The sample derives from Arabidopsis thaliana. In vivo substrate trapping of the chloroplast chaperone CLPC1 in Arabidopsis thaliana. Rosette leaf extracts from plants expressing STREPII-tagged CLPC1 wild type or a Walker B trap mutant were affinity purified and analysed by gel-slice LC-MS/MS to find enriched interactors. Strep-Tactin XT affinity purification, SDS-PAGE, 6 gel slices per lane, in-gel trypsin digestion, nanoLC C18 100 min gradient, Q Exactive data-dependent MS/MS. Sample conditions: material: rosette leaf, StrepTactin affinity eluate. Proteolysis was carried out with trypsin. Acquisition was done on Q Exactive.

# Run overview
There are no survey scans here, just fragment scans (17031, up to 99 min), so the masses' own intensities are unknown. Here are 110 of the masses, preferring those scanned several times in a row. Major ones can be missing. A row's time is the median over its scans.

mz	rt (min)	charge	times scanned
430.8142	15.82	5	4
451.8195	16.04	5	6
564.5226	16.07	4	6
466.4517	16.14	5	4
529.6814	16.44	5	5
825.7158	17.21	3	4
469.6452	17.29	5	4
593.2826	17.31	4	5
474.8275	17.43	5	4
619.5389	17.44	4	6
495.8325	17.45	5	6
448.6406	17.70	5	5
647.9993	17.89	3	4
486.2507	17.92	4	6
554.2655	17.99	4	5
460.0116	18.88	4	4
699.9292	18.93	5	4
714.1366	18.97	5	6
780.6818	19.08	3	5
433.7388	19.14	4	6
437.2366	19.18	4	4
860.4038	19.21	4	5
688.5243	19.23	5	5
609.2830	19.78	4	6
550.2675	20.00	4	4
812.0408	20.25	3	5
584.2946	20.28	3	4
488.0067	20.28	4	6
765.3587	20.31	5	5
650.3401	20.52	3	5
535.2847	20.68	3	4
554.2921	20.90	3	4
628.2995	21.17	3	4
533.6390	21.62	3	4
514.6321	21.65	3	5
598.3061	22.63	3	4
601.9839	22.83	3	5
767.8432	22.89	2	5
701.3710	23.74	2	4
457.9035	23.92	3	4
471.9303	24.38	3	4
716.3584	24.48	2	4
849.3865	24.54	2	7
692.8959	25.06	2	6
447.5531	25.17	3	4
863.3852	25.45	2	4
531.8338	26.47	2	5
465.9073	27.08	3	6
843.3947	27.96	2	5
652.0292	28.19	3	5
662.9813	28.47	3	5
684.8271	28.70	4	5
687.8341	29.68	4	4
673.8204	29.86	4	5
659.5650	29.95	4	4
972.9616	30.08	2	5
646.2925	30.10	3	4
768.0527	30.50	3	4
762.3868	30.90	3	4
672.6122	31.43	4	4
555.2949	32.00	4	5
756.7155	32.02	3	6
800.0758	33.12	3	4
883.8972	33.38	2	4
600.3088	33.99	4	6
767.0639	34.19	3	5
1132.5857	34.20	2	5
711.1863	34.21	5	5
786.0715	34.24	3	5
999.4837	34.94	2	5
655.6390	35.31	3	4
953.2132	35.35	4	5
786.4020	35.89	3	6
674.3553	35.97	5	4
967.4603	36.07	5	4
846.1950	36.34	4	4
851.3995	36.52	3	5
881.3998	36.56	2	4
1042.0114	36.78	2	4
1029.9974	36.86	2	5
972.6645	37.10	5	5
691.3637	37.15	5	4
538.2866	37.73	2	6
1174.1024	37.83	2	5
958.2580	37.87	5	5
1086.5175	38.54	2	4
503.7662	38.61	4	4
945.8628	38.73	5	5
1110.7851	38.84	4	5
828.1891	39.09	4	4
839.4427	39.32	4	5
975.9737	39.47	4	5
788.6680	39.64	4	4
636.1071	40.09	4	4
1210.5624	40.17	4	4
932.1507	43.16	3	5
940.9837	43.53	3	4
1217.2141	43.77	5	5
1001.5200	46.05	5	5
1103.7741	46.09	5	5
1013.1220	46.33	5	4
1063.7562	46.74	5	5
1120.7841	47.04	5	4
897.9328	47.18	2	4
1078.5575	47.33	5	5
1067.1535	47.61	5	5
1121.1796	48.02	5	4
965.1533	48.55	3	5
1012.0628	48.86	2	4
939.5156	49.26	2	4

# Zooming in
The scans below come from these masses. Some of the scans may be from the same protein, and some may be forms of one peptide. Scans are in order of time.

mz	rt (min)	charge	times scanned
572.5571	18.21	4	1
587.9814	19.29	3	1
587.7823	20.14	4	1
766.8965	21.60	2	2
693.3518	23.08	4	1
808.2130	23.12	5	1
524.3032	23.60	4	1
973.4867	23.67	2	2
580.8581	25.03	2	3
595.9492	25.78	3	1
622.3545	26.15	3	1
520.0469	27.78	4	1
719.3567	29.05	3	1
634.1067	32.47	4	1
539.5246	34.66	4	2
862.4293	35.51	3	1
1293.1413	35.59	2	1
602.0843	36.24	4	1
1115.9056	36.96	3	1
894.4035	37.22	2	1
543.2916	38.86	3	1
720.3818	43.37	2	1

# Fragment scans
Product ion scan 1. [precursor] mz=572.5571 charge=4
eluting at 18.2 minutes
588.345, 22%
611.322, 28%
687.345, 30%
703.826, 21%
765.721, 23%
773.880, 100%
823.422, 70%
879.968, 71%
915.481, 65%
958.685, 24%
Fragment ions: 588.35 [y6] | 773.88 [y15(2+)] | 823.42 [y16(2+)] | 879.97 [y17(2+)] | 915.48 [y18(2+)]
ID: TKDIALVSSHSAVM(ox)DKSTVGPK (confidence 0.60)
From: Flocculation protein (DUF1296) (At3g07660, Q0WUY5), if the peptide is right

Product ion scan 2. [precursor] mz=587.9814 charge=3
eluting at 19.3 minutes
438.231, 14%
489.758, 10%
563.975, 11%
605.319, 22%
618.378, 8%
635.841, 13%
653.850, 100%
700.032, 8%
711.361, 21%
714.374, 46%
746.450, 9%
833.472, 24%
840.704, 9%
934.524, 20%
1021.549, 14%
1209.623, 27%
Fragment ions: 618.38 [y5] | 746.45 [y6] | 833.47 [y7] | 934.52 [y8] | 1021.55 [y9] | 1209.62 [y11] | 605.32 [y11(2+)] | 653.85 [y12(2+)] | 711.36 [y13(2+)] | 438.23 [b4-18]
ID: QVIDPSTSTSQEIKTK (confidence 0.99)
From: Flocculation protein (DUF1296) (At3g07660, Q0WUY5)

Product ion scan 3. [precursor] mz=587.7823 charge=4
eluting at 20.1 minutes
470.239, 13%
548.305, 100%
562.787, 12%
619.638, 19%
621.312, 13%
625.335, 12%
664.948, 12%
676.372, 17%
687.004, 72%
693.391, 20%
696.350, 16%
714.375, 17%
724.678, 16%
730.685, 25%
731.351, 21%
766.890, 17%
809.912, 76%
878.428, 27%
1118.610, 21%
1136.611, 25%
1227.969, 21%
Fragment ions: 548.31 [y9(2+)] | 878.43 [y15(2+)] | 619.64 [y16(3+)] | 687.00 [y18(3+)] | 730.69 [y19(3+)]
ID: GTMTTTHSYTGDQRLLDASHR (confidence 0.90)
From: Glyceraldehyde-3-phosphate dehydrogenase GAPA1, chloroplastic (GAPA1, P25856) (or a close relative)

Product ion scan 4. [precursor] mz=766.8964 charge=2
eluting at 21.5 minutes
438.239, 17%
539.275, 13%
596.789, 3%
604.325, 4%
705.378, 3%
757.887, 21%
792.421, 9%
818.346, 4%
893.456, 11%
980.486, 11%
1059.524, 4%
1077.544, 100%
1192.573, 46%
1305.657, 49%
Compared with scan 2, this peptide measures about 229.14 Da lighter. Moved by the same mass, divided by the ion's charge: that scan's y7 to 604.33 (y5 here), y8 to 705.38 (y6 here), y11 to 980.49 (y9 here), y12(2+) to 539.28 (y10(2+) here), y13(2+) to 596.79 (y11(2+) here).
Fragment ions: 604.33 [y5] | 705.38 [y6] | 893.46 [y8] | 980.49 [y9] | 1077.54 [y10] | 539.28 [y10(2+)] | 1192.57 [y11] | 596.79 [y11(2+)] | 1305.66 [y12] | 1059.52 [y10-18] | 438.24 [b4-18] | 757.89 [precursor-18(2+)]
ID: QVIDPSTSTSQEIK (confidence 0.99)
From: Flocculation protein (DUF1296) (At3g07660, Q0WUY5)

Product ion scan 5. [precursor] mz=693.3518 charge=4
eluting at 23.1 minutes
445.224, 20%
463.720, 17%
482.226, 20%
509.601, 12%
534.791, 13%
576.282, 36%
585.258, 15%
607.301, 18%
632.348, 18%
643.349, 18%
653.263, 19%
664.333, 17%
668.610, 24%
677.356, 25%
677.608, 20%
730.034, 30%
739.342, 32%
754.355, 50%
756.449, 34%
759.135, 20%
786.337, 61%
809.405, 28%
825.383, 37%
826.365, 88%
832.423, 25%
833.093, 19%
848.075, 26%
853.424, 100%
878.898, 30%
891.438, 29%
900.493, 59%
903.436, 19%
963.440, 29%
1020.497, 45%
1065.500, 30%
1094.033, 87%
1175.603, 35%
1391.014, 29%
Fragment ions: 576.28 [y5] | 739.34 [y6] | 826.37 [y7] | 963.44 [y8] | 482.23 [y8(2+)] | 786.34 [y14(2+)] | 878.90 [y15(2+)] | 1020.50 [y18(2+)] | 1094.03 [y19(2+)] | 853.42 [y22(3+)] | 677.36 [precursor-64(4+)] | 677.61 [precursor-64(4+) M+1]
ID: VLDQKFGIIK(cam)GTM(ox)TTTHSYTGDQR (confidence 0.35)
From: Glyceraldehyde-3-phosphate dehydrogenase GAPA1, chloroplastic (GAPA1, P25856) (or a close relative), if the peptide is right

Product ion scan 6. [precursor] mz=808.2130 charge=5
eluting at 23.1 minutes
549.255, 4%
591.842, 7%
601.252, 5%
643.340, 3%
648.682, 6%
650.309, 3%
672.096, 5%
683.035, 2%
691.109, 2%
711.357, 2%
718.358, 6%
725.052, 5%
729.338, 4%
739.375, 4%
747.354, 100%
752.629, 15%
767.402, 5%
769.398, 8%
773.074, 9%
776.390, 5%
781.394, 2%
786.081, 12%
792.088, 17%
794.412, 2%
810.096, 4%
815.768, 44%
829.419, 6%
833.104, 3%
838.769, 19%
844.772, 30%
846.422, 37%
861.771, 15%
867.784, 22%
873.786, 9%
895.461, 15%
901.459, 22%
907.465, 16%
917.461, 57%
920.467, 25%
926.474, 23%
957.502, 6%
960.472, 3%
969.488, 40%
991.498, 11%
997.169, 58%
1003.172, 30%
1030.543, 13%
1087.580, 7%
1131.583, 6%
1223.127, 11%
Fragment ions: 549.26 [y5] | 650.31 [y6] | 747.35 [y7] | 846.42 [y8] | 917.46 [y9] | 1030.54 [y10] | 1131.58 [y11] | 643.34 [b7] | 829.42 [b8] | 957.50 [b9] | 591.84 [b11(2+)] | 648.68 [b18(3+)] | 725.05 [b20(3+)] | 773.07 [b22(3+)] | 792.09 [b23(3+)] | 1223.13 [b24(2+)] | 815.77 [b24(3+)] | 844.77 [b25(3+)] | 873.79 [b26(3+)] | 907.47 [b27(3+)] | 926.47 [b28(3+)] | 969.49 [b29(3+)] | 1003.17 [b30(3+)] | 729.34 [y7-18] | 601.25 [internal PTEASD]
ID: GAGSIKEWKPKPVVNHNTTQGSGASSTGETLAVPTEASDK (confidence 0.99)
From: Flocculation protein (DUF1296) (At3g07660, Q0WUY5)

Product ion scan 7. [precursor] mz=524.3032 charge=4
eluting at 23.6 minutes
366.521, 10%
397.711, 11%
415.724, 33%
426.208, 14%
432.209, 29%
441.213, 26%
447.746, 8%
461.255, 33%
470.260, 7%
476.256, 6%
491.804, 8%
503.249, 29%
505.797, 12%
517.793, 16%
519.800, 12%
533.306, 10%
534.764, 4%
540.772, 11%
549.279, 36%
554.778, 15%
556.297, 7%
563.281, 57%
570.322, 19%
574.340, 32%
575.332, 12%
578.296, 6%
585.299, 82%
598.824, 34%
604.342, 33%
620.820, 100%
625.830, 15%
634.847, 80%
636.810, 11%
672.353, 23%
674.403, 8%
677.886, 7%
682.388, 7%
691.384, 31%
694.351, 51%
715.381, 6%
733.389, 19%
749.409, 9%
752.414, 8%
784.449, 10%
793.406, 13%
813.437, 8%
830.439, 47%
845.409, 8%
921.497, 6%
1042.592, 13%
Fragment ions: 533.31 [y4] | 604.34 [y5] | 733.39 [y6] | 830.44 [y7] | 415.72 [y7(2+)] | 1042.59 [y9] | 752.41 [y13(2+)] | 470.26 [b8(2+)] | 715.38 [y6-18] | 461.26 [b4-17] | 574.34 [b5-17] | 784.45 [b7-18] | 519.80 [precursor-18(4+)] | 575.33 [internal PNHIL] | 674.40 [internal PNHILV]
ID: QHVIIPNHILVPEAERTK (confidence 0.90)
From: Flocculation protein (DUF1296) (At3g07660, Q0WUY5)

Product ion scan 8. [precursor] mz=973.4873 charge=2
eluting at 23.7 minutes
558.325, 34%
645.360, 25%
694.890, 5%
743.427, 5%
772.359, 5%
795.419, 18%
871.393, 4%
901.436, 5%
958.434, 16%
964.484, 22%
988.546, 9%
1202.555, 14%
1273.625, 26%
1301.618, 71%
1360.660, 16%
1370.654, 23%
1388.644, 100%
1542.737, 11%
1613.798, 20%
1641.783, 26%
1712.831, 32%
Fragment ions: 558.33 [y6] | 645.36 [y7] | 988.55 [y10] | 795.42 [y16(2+)] | 871.39 [b9] | 958.43 [b10] | 1202.56 [b12] | 1301.62 [b13] | 1388.64 [b14] | 1542.74 [b16] | 1641.78 [b17] | 1712.83 [b18] | 1370.65 [b14-18] | 1273.63 [a13] | 1360.66 [a14] | 1613.80 [a17] | 964.48 [precursor-18(2+)]
ID: SGPDSDGRVSPFVSPGVASK (confidence 0.90)
From: Flocculation protein (DUF1296) (At3g07660, Q0WUY5)

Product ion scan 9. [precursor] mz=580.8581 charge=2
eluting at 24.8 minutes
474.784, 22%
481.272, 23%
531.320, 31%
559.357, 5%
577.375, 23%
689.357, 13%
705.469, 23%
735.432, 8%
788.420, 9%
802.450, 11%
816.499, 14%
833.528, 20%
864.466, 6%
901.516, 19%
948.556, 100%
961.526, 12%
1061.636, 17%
Fragment ions: 577.38 [y5] | 705.47 [y6] | 833.53 [y7] | 948.56 [y8] | 474.78 [y8(2+)] | 1061.64 [y9] | 531.32 [y9(2+)] | 788.42 [b7] | 901.52 [b8] | 816.50 [y7-17]
ID: VLDQKFGIIK (confidence 0.99)
From: Glyceraldehyde-3-phosphate dehydrogenase GAPA1, chloroplastic (GAPA1, P25856) (or a close relative)

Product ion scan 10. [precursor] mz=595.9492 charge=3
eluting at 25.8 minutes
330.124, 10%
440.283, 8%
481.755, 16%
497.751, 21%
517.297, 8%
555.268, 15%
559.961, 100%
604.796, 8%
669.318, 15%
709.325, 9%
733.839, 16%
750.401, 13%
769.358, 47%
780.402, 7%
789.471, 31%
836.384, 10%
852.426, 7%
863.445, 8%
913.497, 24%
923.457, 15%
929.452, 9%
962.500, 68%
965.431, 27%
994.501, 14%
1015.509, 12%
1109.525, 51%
Fragment ions: 852.43 [y7] | 923.46 [y8] | 994.50 [y9] | 497.75 [y9(2+)] | 1109.53 [y10] | 555.27 [y10(2+)] | 604.80 [y11(2+)] | 669.32 [y12(2+)] | 733.84 [y13(2+)] | 769.36 [y14(2+)]
ID: TFAEEVN(deam)AAFRDSAEK (confidence 0.99)
From: Glyceraldehyde-3-phosphate dehydrogenase GAPA1, chloroplastic (GAPA1, P25856)

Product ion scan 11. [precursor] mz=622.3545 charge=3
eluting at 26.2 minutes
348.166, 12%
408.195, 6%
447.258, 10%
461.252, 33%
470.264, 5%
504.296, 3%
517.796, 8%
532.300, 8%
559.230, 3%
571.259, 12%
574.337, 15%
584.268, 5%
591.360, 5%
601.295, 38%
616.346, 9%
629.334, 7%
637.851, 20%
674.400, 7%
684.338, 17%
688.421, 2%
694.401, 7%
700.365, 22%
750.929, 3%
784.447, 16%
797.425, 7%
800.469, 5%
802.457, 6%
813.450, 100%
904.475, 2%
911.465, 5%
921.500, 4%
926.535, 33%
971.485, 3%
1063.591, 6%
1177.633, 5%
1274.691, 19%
Compared with scan 7, this peptide measures about 229.14 Da lighter. Recurring here: scan 7's b8(2+). Moved by the same mass, divided by the ion's charge: scan 7's y7 to 601.30 (y5 here), y9 to 813.45 (y7 here), y13(2+) to 637.85 (y11(2+) here).
Fragment ions: 601.30 [y5] | 700.37 [y6] | 813.45 [y7] | 926.54 [y8] | 1063.59 [y9] | 532.30 [y9(2+)] | 1177.63 [y10] | 1274.69 [y11] | 637.85 [y11(2+)] | 750.93 [y13(2+)] | 800.47 [y14(2+)] | 591.36 [b5] | 688.42 [b6] | 802.46 [b7] | 470.26 [b8(2+)] | 584.27 [y5-17] | 629.33 [y11-17(2+)] | 348.17 [b3-17] | 461.25 [b4-17] | 574.34 [b5-17] | 784.45 [b7-18] | 921.50 [b8-18] | 517.80 [b9-18(2+)] | 616.35 [precursor-18(3+)] | 674.40 [internal PNHILV]
ID: QHVIIPNHILVPEAER (confidence 0.99)
From: Flocculation protein (DUF1296) (At3g07660, Q0WUY5)
Likely co-fragmented peptide: DDTNILYTC(cam)K, charge 2, m/z 621.79; its peaks: 408.20 [y3] | 571.26 [y4] | 684.34 [y5] | 797.43 [y6] | 911.47 [y7]

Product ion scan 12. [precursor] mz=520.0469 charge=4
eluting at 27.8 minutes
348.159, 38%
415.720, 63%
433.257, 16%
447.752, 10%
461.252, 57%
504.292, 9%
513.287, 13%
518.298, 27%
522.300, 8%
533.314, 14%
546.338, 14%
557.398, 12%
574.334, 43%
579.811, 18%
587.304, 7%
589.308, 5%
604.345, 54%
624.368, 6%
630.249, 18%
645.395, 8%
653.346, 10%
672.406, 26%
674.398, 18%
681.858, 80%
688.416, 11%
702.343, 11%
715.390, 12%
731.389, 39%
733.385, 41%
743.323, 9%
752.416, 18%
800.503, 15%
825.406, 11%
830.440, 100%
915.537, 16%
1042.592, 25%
Compared with scan 7, the neutral mass is about 17.03 Da lighter. The peaks in common include that scan's y4, y5, y6, y7, y7(2+), y9 and y13(2+).
Fragment ions: 533.31 [y4] | 604.35 [y5] | 733.39 [y6] | 830.44 [y7] | 415.72 [y7(2+)] | 1042.59 [y9] | 752.42 [y13(2+)] | 461.25 [b4] | 574.33 [b5] | 518.30 [b9(2+)] | 624.37 [b11(2+)] | 587.30 [y5-17] | 513.29 [y9-17(2+)] | 433.26 [a4] | 546.34 [a5] | 674.40 [internal PNHILV]
ID: (pyro)-QHVIIPNHILVPEAERTK (confidence 0.90)
From: Flocculation protein (DUF1296) (At3g07660, Q0WUY5)

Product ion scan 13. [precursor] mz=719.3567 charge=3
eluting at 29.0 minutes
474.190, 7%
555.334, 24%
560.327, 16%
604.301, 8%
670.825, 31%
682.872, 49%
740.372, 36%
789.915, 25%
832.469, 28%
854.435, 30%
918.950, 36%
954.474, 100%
Against scan 10, the neutral mass is about 370.22 Da heavier. Shifted by that mass, divided by the ion's charge: that scan's y9(2+) to 682.87 (y12(2+) here), y10(2+) to 740.37 (y13(2+) here), y11(2+) to 789.92 (y14(2+) here), y12(2+) to 854.44 (y15(2+) here), y13(2+) to 918.95 (y16(2+) here).
Fragment ions: 682.87 [y12(2+)] | 740.37 [y13(2+)] | 789.92 [y14(2+)] | 854.44 [y15(2+)] | 918.95 [y16(2+)] | 954.47 [y17(2+)]
ID: TFAEEVN(deam)AAFRDSAEKELK (confidence 0.85)
From: Glyceraldehyde-3-phosphate dehydrogenase GAPA1, chloroplastic (GAPA1, P25856)

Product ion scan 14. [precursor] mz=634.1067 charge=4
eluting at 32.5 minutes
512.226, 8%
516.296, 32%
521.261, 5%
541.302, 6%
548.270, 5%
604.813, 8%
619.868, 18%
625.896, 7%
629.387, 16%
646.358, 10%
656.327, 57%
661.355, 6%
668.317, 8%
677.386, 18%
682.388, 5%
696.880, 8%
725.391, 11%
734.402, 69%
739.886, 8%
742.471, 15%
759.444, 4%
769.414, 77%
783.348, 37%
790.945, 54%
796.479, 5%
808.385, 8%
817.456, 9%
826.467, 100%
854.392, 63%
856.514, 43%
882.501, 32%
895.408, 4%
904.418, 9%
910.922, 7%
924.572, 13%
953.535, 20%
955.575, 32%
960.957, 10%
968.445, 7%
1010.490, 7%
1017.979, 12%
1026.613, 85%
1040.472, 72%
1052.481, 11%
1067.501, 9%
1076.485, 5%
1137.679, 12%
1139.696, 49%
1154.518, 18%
Fragment ions: 796.48 [y7] | 924.57 [y8] | 1137.68 [y11] | 619.87 [y12(2+)] | 677.39 [y13(2+)] | 734.40 [y14(2+)] | 790.95 [y15(2+)] | 826.47 [y16(2+)] | 541.30 [b5] | 656.33 [b6] | 769.41 [b7] | 882.50 [b8] | 953.54 [b9] | 646.36 [b19(3+)] | 725.39 [y14-18(2+)] | 817.46 [y16-18(2+)]
ID: KDSPLDIIAINDTGGVKQASHLLK (confidence 0.99)
From: Glyceraldehyde-3-phosphate dehydrogenase GAPA1, chloroplastic (GAPA1, P25856)

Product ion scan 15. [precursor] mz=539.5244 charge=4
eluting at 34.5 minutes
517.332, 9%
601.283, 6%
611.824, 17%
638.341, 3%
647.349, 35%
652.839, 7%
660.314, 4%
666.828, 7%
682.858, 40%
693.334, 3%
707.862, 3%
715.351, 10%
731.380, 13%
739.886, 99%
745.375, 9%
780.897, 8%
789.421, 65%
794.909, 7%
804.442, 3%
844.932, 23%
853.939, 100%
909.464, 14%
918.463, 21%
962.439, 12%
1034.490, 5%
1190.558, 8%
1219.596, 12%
Compared with scan 13, this peptide measures about 0.98 Da lighter. Recurring here: scan 13's y12(2+). Moved by the same mass, divided by the ion's charge: scan 13's y13(2+) to 739.89, y14(2+) to 789.42, y15(2+) to 853.94, y16(2+) to 918.46.
Fragment ions: 517.33 [y4] | 804.44 [y7] | 611.82 [y10(2+)] | 647.35 [y11(2+)] | 682.86 [y12(2+)] | 739.89 [y13(2+)] | 789.42 [y14(2+)] | 853.94 [y15(2+)] | 918.46 [y16(2+)] | 638.34 [y11-18(2+)] | 731.38 [y13-17(2+)] | 780.90 [y14-17(2+)] | 844.93 [y15-18(2+)] | 909.46 [y16-18(2+)] | 1219.60 [b11-17]
ID: TFAEEVNAAFRDSAEKELK (confidence 0.99)
From: Glyceraldehyde-3-phosphate dehydrogenase GAPA1, chloroplastic (GAPA1, P25856)

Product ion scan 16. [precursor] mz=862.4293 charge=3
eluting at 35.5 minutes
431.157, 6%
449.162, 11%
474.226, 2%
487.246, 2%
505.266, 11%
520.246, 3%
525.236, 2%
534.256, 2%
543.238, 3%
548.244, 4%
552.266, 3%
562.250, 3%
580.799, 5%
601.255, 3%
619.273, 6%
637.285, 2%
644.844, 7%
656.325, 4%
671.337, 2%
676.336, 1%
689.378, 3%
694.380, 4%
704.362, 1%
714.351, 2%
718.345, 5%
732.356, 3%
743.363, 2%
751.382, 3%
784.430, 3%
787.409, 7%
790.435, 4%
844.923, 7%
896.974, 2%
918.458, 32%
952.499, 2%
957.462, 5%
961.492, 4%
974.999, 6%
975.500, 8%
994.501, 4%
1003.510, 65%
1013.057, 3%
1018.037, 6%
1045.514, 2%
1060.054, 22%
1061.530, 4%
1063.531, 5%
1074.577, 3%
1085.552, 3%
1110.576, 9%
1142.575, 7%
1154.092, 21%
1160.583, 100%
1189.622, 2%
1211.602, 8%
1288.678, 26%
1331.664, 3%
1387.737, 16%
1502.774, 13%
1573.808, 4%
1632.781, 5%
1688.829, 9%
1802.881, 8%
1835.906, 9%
Fragment ions: 505.27 [y5] | 689.38 [y7] | 790.44 [y8] | 1063.53 [y11] | 1160.58 [y12] | 580.80 [y12(2+)] | 1288.68 [y13] | 644.84 [y13(2+)] | 1387.74 [y14] | 694.38 [y14(2+)] | 1502.77 [y15] | 1573.81 [y16] | 787.41 [y16(2+)] | 1688.83 [y17] | 844.92 [y17(2+)] | 1835.91 [y18] | 918.46 [y18(2+)] | 975.00 [y19(2+)] | 1003.51 [y20(2+)] | 1060.05 [y21(2+)] | 1110.58 [y22(2+)] | 1154.09 [y23(2+)] | 1211.60 [y24(2+)] | 637.29 [b6] | 1045.51 [y11-18] | 1142.58 [y12-18] | 994.50 [y20-18(2+)] | 562.25 [b5-18] | 619.27 [b6-18] | 732.36 [b7-18] | 543.24 [internal PSGETA] | 975.50 [y19(2+) M+1]
ID: YDSTLGIFDADVKPSGETAISVDGK (confidence 0.99)
From: Glyceraldehyde-3-phosphate dehydrogenase GAPA1, chloroplastic (GAPA1, P25856)

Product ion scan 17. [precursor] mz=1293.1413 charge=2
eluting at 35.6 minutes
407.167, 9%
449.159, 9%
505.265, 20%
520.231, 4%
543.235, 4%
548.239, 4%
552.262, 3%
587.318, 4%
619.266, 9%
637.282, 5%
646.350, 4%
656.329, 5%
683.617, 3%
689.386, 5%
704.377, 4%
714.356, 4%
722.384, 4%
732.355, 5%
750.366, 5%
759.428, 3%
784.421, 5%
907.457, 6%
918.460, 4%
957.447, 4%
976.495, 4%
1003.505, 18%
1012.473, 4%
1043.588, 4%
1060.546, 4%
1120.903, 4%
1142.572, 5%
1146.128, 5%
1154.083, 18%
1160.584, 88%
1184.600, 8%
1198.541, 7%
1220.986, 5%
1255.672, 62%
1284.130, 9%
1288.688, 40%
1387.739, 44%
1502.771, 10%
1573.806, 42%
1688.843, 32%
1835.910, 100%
Same neutral mass as scan 16, in a different charge state and at about the same time. The peaks in common include scan 16's y14, y15, y16, y17, y18, y18(2+), y20(2+) and y23(2+).
Fragment ions: 505.27 [y5] | 689.39 [y7] | 976.50 [y10] | 1160.58 [y12] | 1288.69 [y13] | 1387.74 [y14] | 1502.77 [y15] | 1573.81 [y16] | 1688.84 [y17] | 1835.91 [y18] | 918.46 [y18(2+)] | 1003.51 [y20(2+)] | 1154.08 [y23(2+)] | 637.28 [b6] | 750.37 [b7] | 1012.47 [b9] | 1198.54 [b11] | 1142.57 [y12-18] | 449.16 [b4-18] | 619.27 [b6-18] | 732.36 [b7-18] | 1284.13 [precursor-18(2+)]
ID: YDSTLGIFDADVKPSGETAISVDGK (confidence 0.99)
From: Glyceraldehyde-3-phosphate dehydrogenase GAPA1, chloroplastic (GAPA1, P25856)

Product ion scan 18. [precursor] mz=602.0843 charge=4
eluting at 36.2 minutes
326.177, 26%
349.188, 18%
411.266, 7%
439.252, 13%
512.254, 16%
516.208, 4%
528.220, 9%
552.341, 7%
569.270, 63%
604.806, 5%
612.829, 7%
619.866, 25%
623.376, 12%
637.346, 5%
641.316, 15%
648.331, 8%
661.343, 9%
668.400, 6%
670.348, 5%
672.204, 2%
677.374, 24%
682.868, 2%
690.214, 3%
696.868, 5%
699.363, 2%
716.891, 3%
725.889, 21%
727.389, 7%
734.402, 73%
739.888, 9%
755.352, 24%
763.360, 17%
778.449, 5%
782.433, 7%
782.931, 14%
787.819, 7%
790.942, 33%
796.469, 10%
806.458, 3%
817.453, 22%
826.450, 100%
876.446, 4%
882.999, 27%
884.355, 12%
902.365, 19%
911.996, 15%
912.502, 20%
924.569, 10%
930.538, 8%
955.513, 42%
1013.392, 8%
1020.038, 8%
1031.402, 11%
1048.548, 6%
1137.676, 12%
Relative to scan 14, this peptide measures about 128.09 Da lighter. Recurring here: scan 14's y7, y8, y11, y12(2+), y13(2+), y14(2+), y15(2+) and y16(2+). Moved by the same mass: that scan's b7 to 641.32 (b6 here).
Fragment ions: 668.40 [y6] | 796.47 [y7] | 924.57 [y8] | 1137.68 [y11] | 619.87 [y12(2+)] | 677.37 [y13(2+)] | 734.40 [y14(2+)] | 790.94 [y15(2+)] | 826.45 [y16(2+)] | 883.00 [y17(2+)] | 528.22 [b5] | 641.32 [b6] | 778.45 [y7-18] | 725.89 [y14-17(2+)] | 782.43 [y15-17(2+)] | 817.45 [y16-18(2+)] | 930.54 [y18-18(2+)] | 439.25 [internal PLDI] | 552.34 [internal PLDII] | 623.38 [internal PLDIIA]
ID: DSPLDIIAINDTGGVKQASHLLK (confidence 0.99)
From: Glyceraldehyde-3-phosphate dehydrogenase GAPA1, chloroplastic (GAPA1, P25856)

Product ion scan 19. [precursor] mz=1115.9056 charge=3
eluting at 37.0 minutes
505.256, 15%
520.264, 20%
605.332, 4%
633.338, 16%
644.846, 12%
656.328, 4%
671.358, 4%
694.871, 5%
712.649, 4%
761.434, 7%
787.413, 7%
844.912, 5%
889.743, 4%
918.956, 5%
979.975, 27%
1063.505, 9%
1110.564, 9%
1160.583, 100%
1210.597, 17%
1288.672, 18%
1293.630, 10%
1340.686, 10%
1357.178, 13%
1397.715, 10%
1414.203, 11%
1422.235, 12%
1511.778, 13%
Relative to scan 17, the neutral mass is about 760.43 Da heavier. Shared peaks include that scan's y5, y12 and y13. Shifted by that mass: scan 17's b6 to 1397.72 (b13 here).
Fragment ions: 505.26 [y5] | 1160.58 [y12] | 1288.67 [y13] | 644.85 [y13(2+)] | 787.41 [y16(2+)] | 844.91 [y17(2+)] | 1110.56 [y22(2+)] | 1357.18 [y26(2+)] | 633.34 [b6] | 761.43 [b7] | 520.26 [b9(2+)] | 1340.69 [b12] | 1397.72 [b13] | 979.98 [b18(2+)] | 1210.60 [b11-17]
ID: (pyro)-QASHLLKYDSTLGIFDADVKPSGETAISVDGK (confidence 0.90)
From: Glyceraldehyde-3-phosphate dehydrogenase GAPA1, chloroplastic (GAPA1, P25856)

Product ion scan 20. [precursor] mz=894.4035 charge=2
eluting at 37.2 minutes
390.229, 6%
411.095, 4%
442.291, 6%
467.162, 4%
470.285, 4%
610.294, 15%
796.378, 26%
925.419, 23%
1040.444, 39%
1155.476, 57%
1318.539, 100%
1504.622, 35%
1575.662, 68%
Fragment ions: 610.29 [y5] | 796.38 [y6] | 925.42 [y7] | 1040.44 [y8] | 1155.48 [y9] | 1318.54 [y10] | 1504.62 [y11] | 1575.66 [y12] | 470.29 [b4]
ID: VIAWYDN(deam)EWGYSQR (confidence 0.90)
From: Glyceraldehyde-3-phosphate dehydrogenase GAPA1, chloroplastic (GAPA1, P25856) (or a close relative)

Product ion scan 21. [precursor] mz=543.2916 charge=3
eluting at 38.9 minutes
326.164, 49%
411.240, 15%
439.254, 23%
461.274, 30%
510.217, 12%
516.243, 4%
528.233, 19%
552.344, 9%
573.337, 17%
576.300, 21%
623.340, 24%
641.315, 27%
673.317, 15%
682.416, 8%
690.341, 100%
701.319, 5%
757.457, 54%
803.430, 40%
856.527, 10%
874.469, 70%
Fragment ions: 461.27 [y5] | 576.30 [y6] | 690.34 [y7] | 803.43 [y8] | 874.47 [y9] | 528.23 [b5] | 641.32 [b6] | 673.32 [y7-17] | 510.22 [b5-18] | 439.25 [internal PLDI] | 552.34 [internal PLDII]
ID: DSPLDIIAINDTGGVK (confidence 0.90)
From: Glyceraldehyde-3-phosphate dehydrogenase GAPA1, chloroplastic (GAPA1, P25856)

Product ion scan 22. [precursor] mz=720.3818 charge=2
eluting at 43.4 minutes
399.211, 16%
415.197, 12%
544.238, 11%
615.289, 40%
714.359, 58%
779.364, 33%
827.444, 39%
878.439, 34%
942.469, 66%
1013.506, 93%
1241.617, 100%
Fragment ions: 615.29 [y5] | 714.36 [y6] | 827.44 [y7] | 942.47 [y8] | 1013.51 [y9] | 1241.62 [y11]
ID: VVDLADIVAN(-nh3)NWK (confidence 0.35); or VVDLADIVANN(-nh3)WK (confidence 0.35)
Too few site-determining ions to place the modification firmly.
From: Glyceraldehyde-3-phosphate dehydrogenase GAPA1, chloroplastic (GAPA1, P25856) (or a close relative), if the peptide is right

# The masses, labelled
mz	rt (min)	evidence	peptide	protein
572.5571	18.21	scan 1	TKDIALVSSHSAVM(ox)DKSTVGPK (uncertain)	Flocculation protein (DUF1296) (Q0WUY5), if the peptide is right
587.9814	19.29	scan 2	QVIDPSTSTSQEIKTK	Flocculation protein (DUF1296) (Q0WUY5)
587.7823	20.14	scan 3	GTMTTTHSYTGDQRLLDASHR	GAPA1 (or a close relative)
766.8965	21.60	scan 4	QVIDPSTSTSQEIK	Flocculation protein (DUF1296) (Q0WUY5)
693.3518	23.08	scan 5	VLDQKFGIIK(cam)GTM(ox)TTTHSYTGDQR (only a guess)	GAPA1 (or a close relative), if the peptide is right
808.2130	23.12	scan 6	GAGSIKEWKPKPVVNHNTTQGSGASSTGETLAVPTEASDK	Flocculation protein (DUF1296) (Q0WUY5)
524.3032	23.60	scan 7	QHVIIPNHILVPEAERTK	Flocculation protein (DUF1296) (Q0WUY5)
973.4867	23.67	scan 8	SGPDSDGRVSPFVSPGVASK	Flocculation protein (DUF1296) (Q0WUY5)
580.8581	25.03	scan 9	VLDQKFGIIK	GAPA1 (or a close relative)
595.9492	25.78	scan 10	TFAEEVN(deam)AAFRDSAEK	GAPA1
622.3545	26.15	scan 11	QHVIIPNHILVPEAER	Flocculation protein (DUF1296) (Q0WUY5)
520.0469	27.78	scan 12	(pyro)-QHVIIPNHILVPEAERTK	Flocculation protein (DUF1296) (Q0WUY5)
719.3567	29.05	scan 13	TFAEEVN(deam)AAFRDSAEKELK	GAPA1
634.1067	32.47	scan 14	KDSPLDIIAINDTGGVKQASHLLK	GAPA1
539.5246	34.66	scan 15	TFAEEVNAAFRDSAEKELK	GAPA1
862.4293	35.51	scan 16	YDSTLGIFDADVKPSGETAISVDGK	GAPA1
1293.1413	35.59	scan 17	YDSTLGIFDADVKPSGETAISVDGK	GAPA1
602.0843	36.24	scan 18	DSPLDIIAINDTGGVKQASHLLK	GAPA1
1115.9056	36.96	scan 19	(pyro)-QASHLLKYDSTLGIFDADVKPSGETAISVDGK	GAPA1
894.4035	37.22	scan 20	VIAWYDN(deam)EWGYSQR	GAPA1 (or a close relative)
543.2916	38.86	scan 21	DSPLDIIAINDTGGVK	GAPA1
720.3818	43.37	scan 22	VVDLADIVAN(-nh3)NWK (only a guess)	GAPA1 (or a close relative), if the peptide is right

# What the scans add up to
- Scans 2, 4, 6, 7, 8, 11 and 12: 6 peptides of Flocculation protein (DUF1296) (At3g07660, Q0WUY5). These scans cover residues 122-137, 301-340, 367-384 and 545-564 of its 841 residues. Scan 1 may belong here too.
- Scans 3, 9, 10, 13, 14, 15, 16, 17, 18, 19, 20 and 21: 10 peptides of Glyceraldehyde-3-phosphate dehydrogenase GAPA1, chloroplastic (GAPA1, P25856). These scans cover residues 84-132, 224-254, 313-331 and 370-383 of its 396 residues. 3 of the peptides could also come from a close relative. Scans 5 and 22 may belong here too.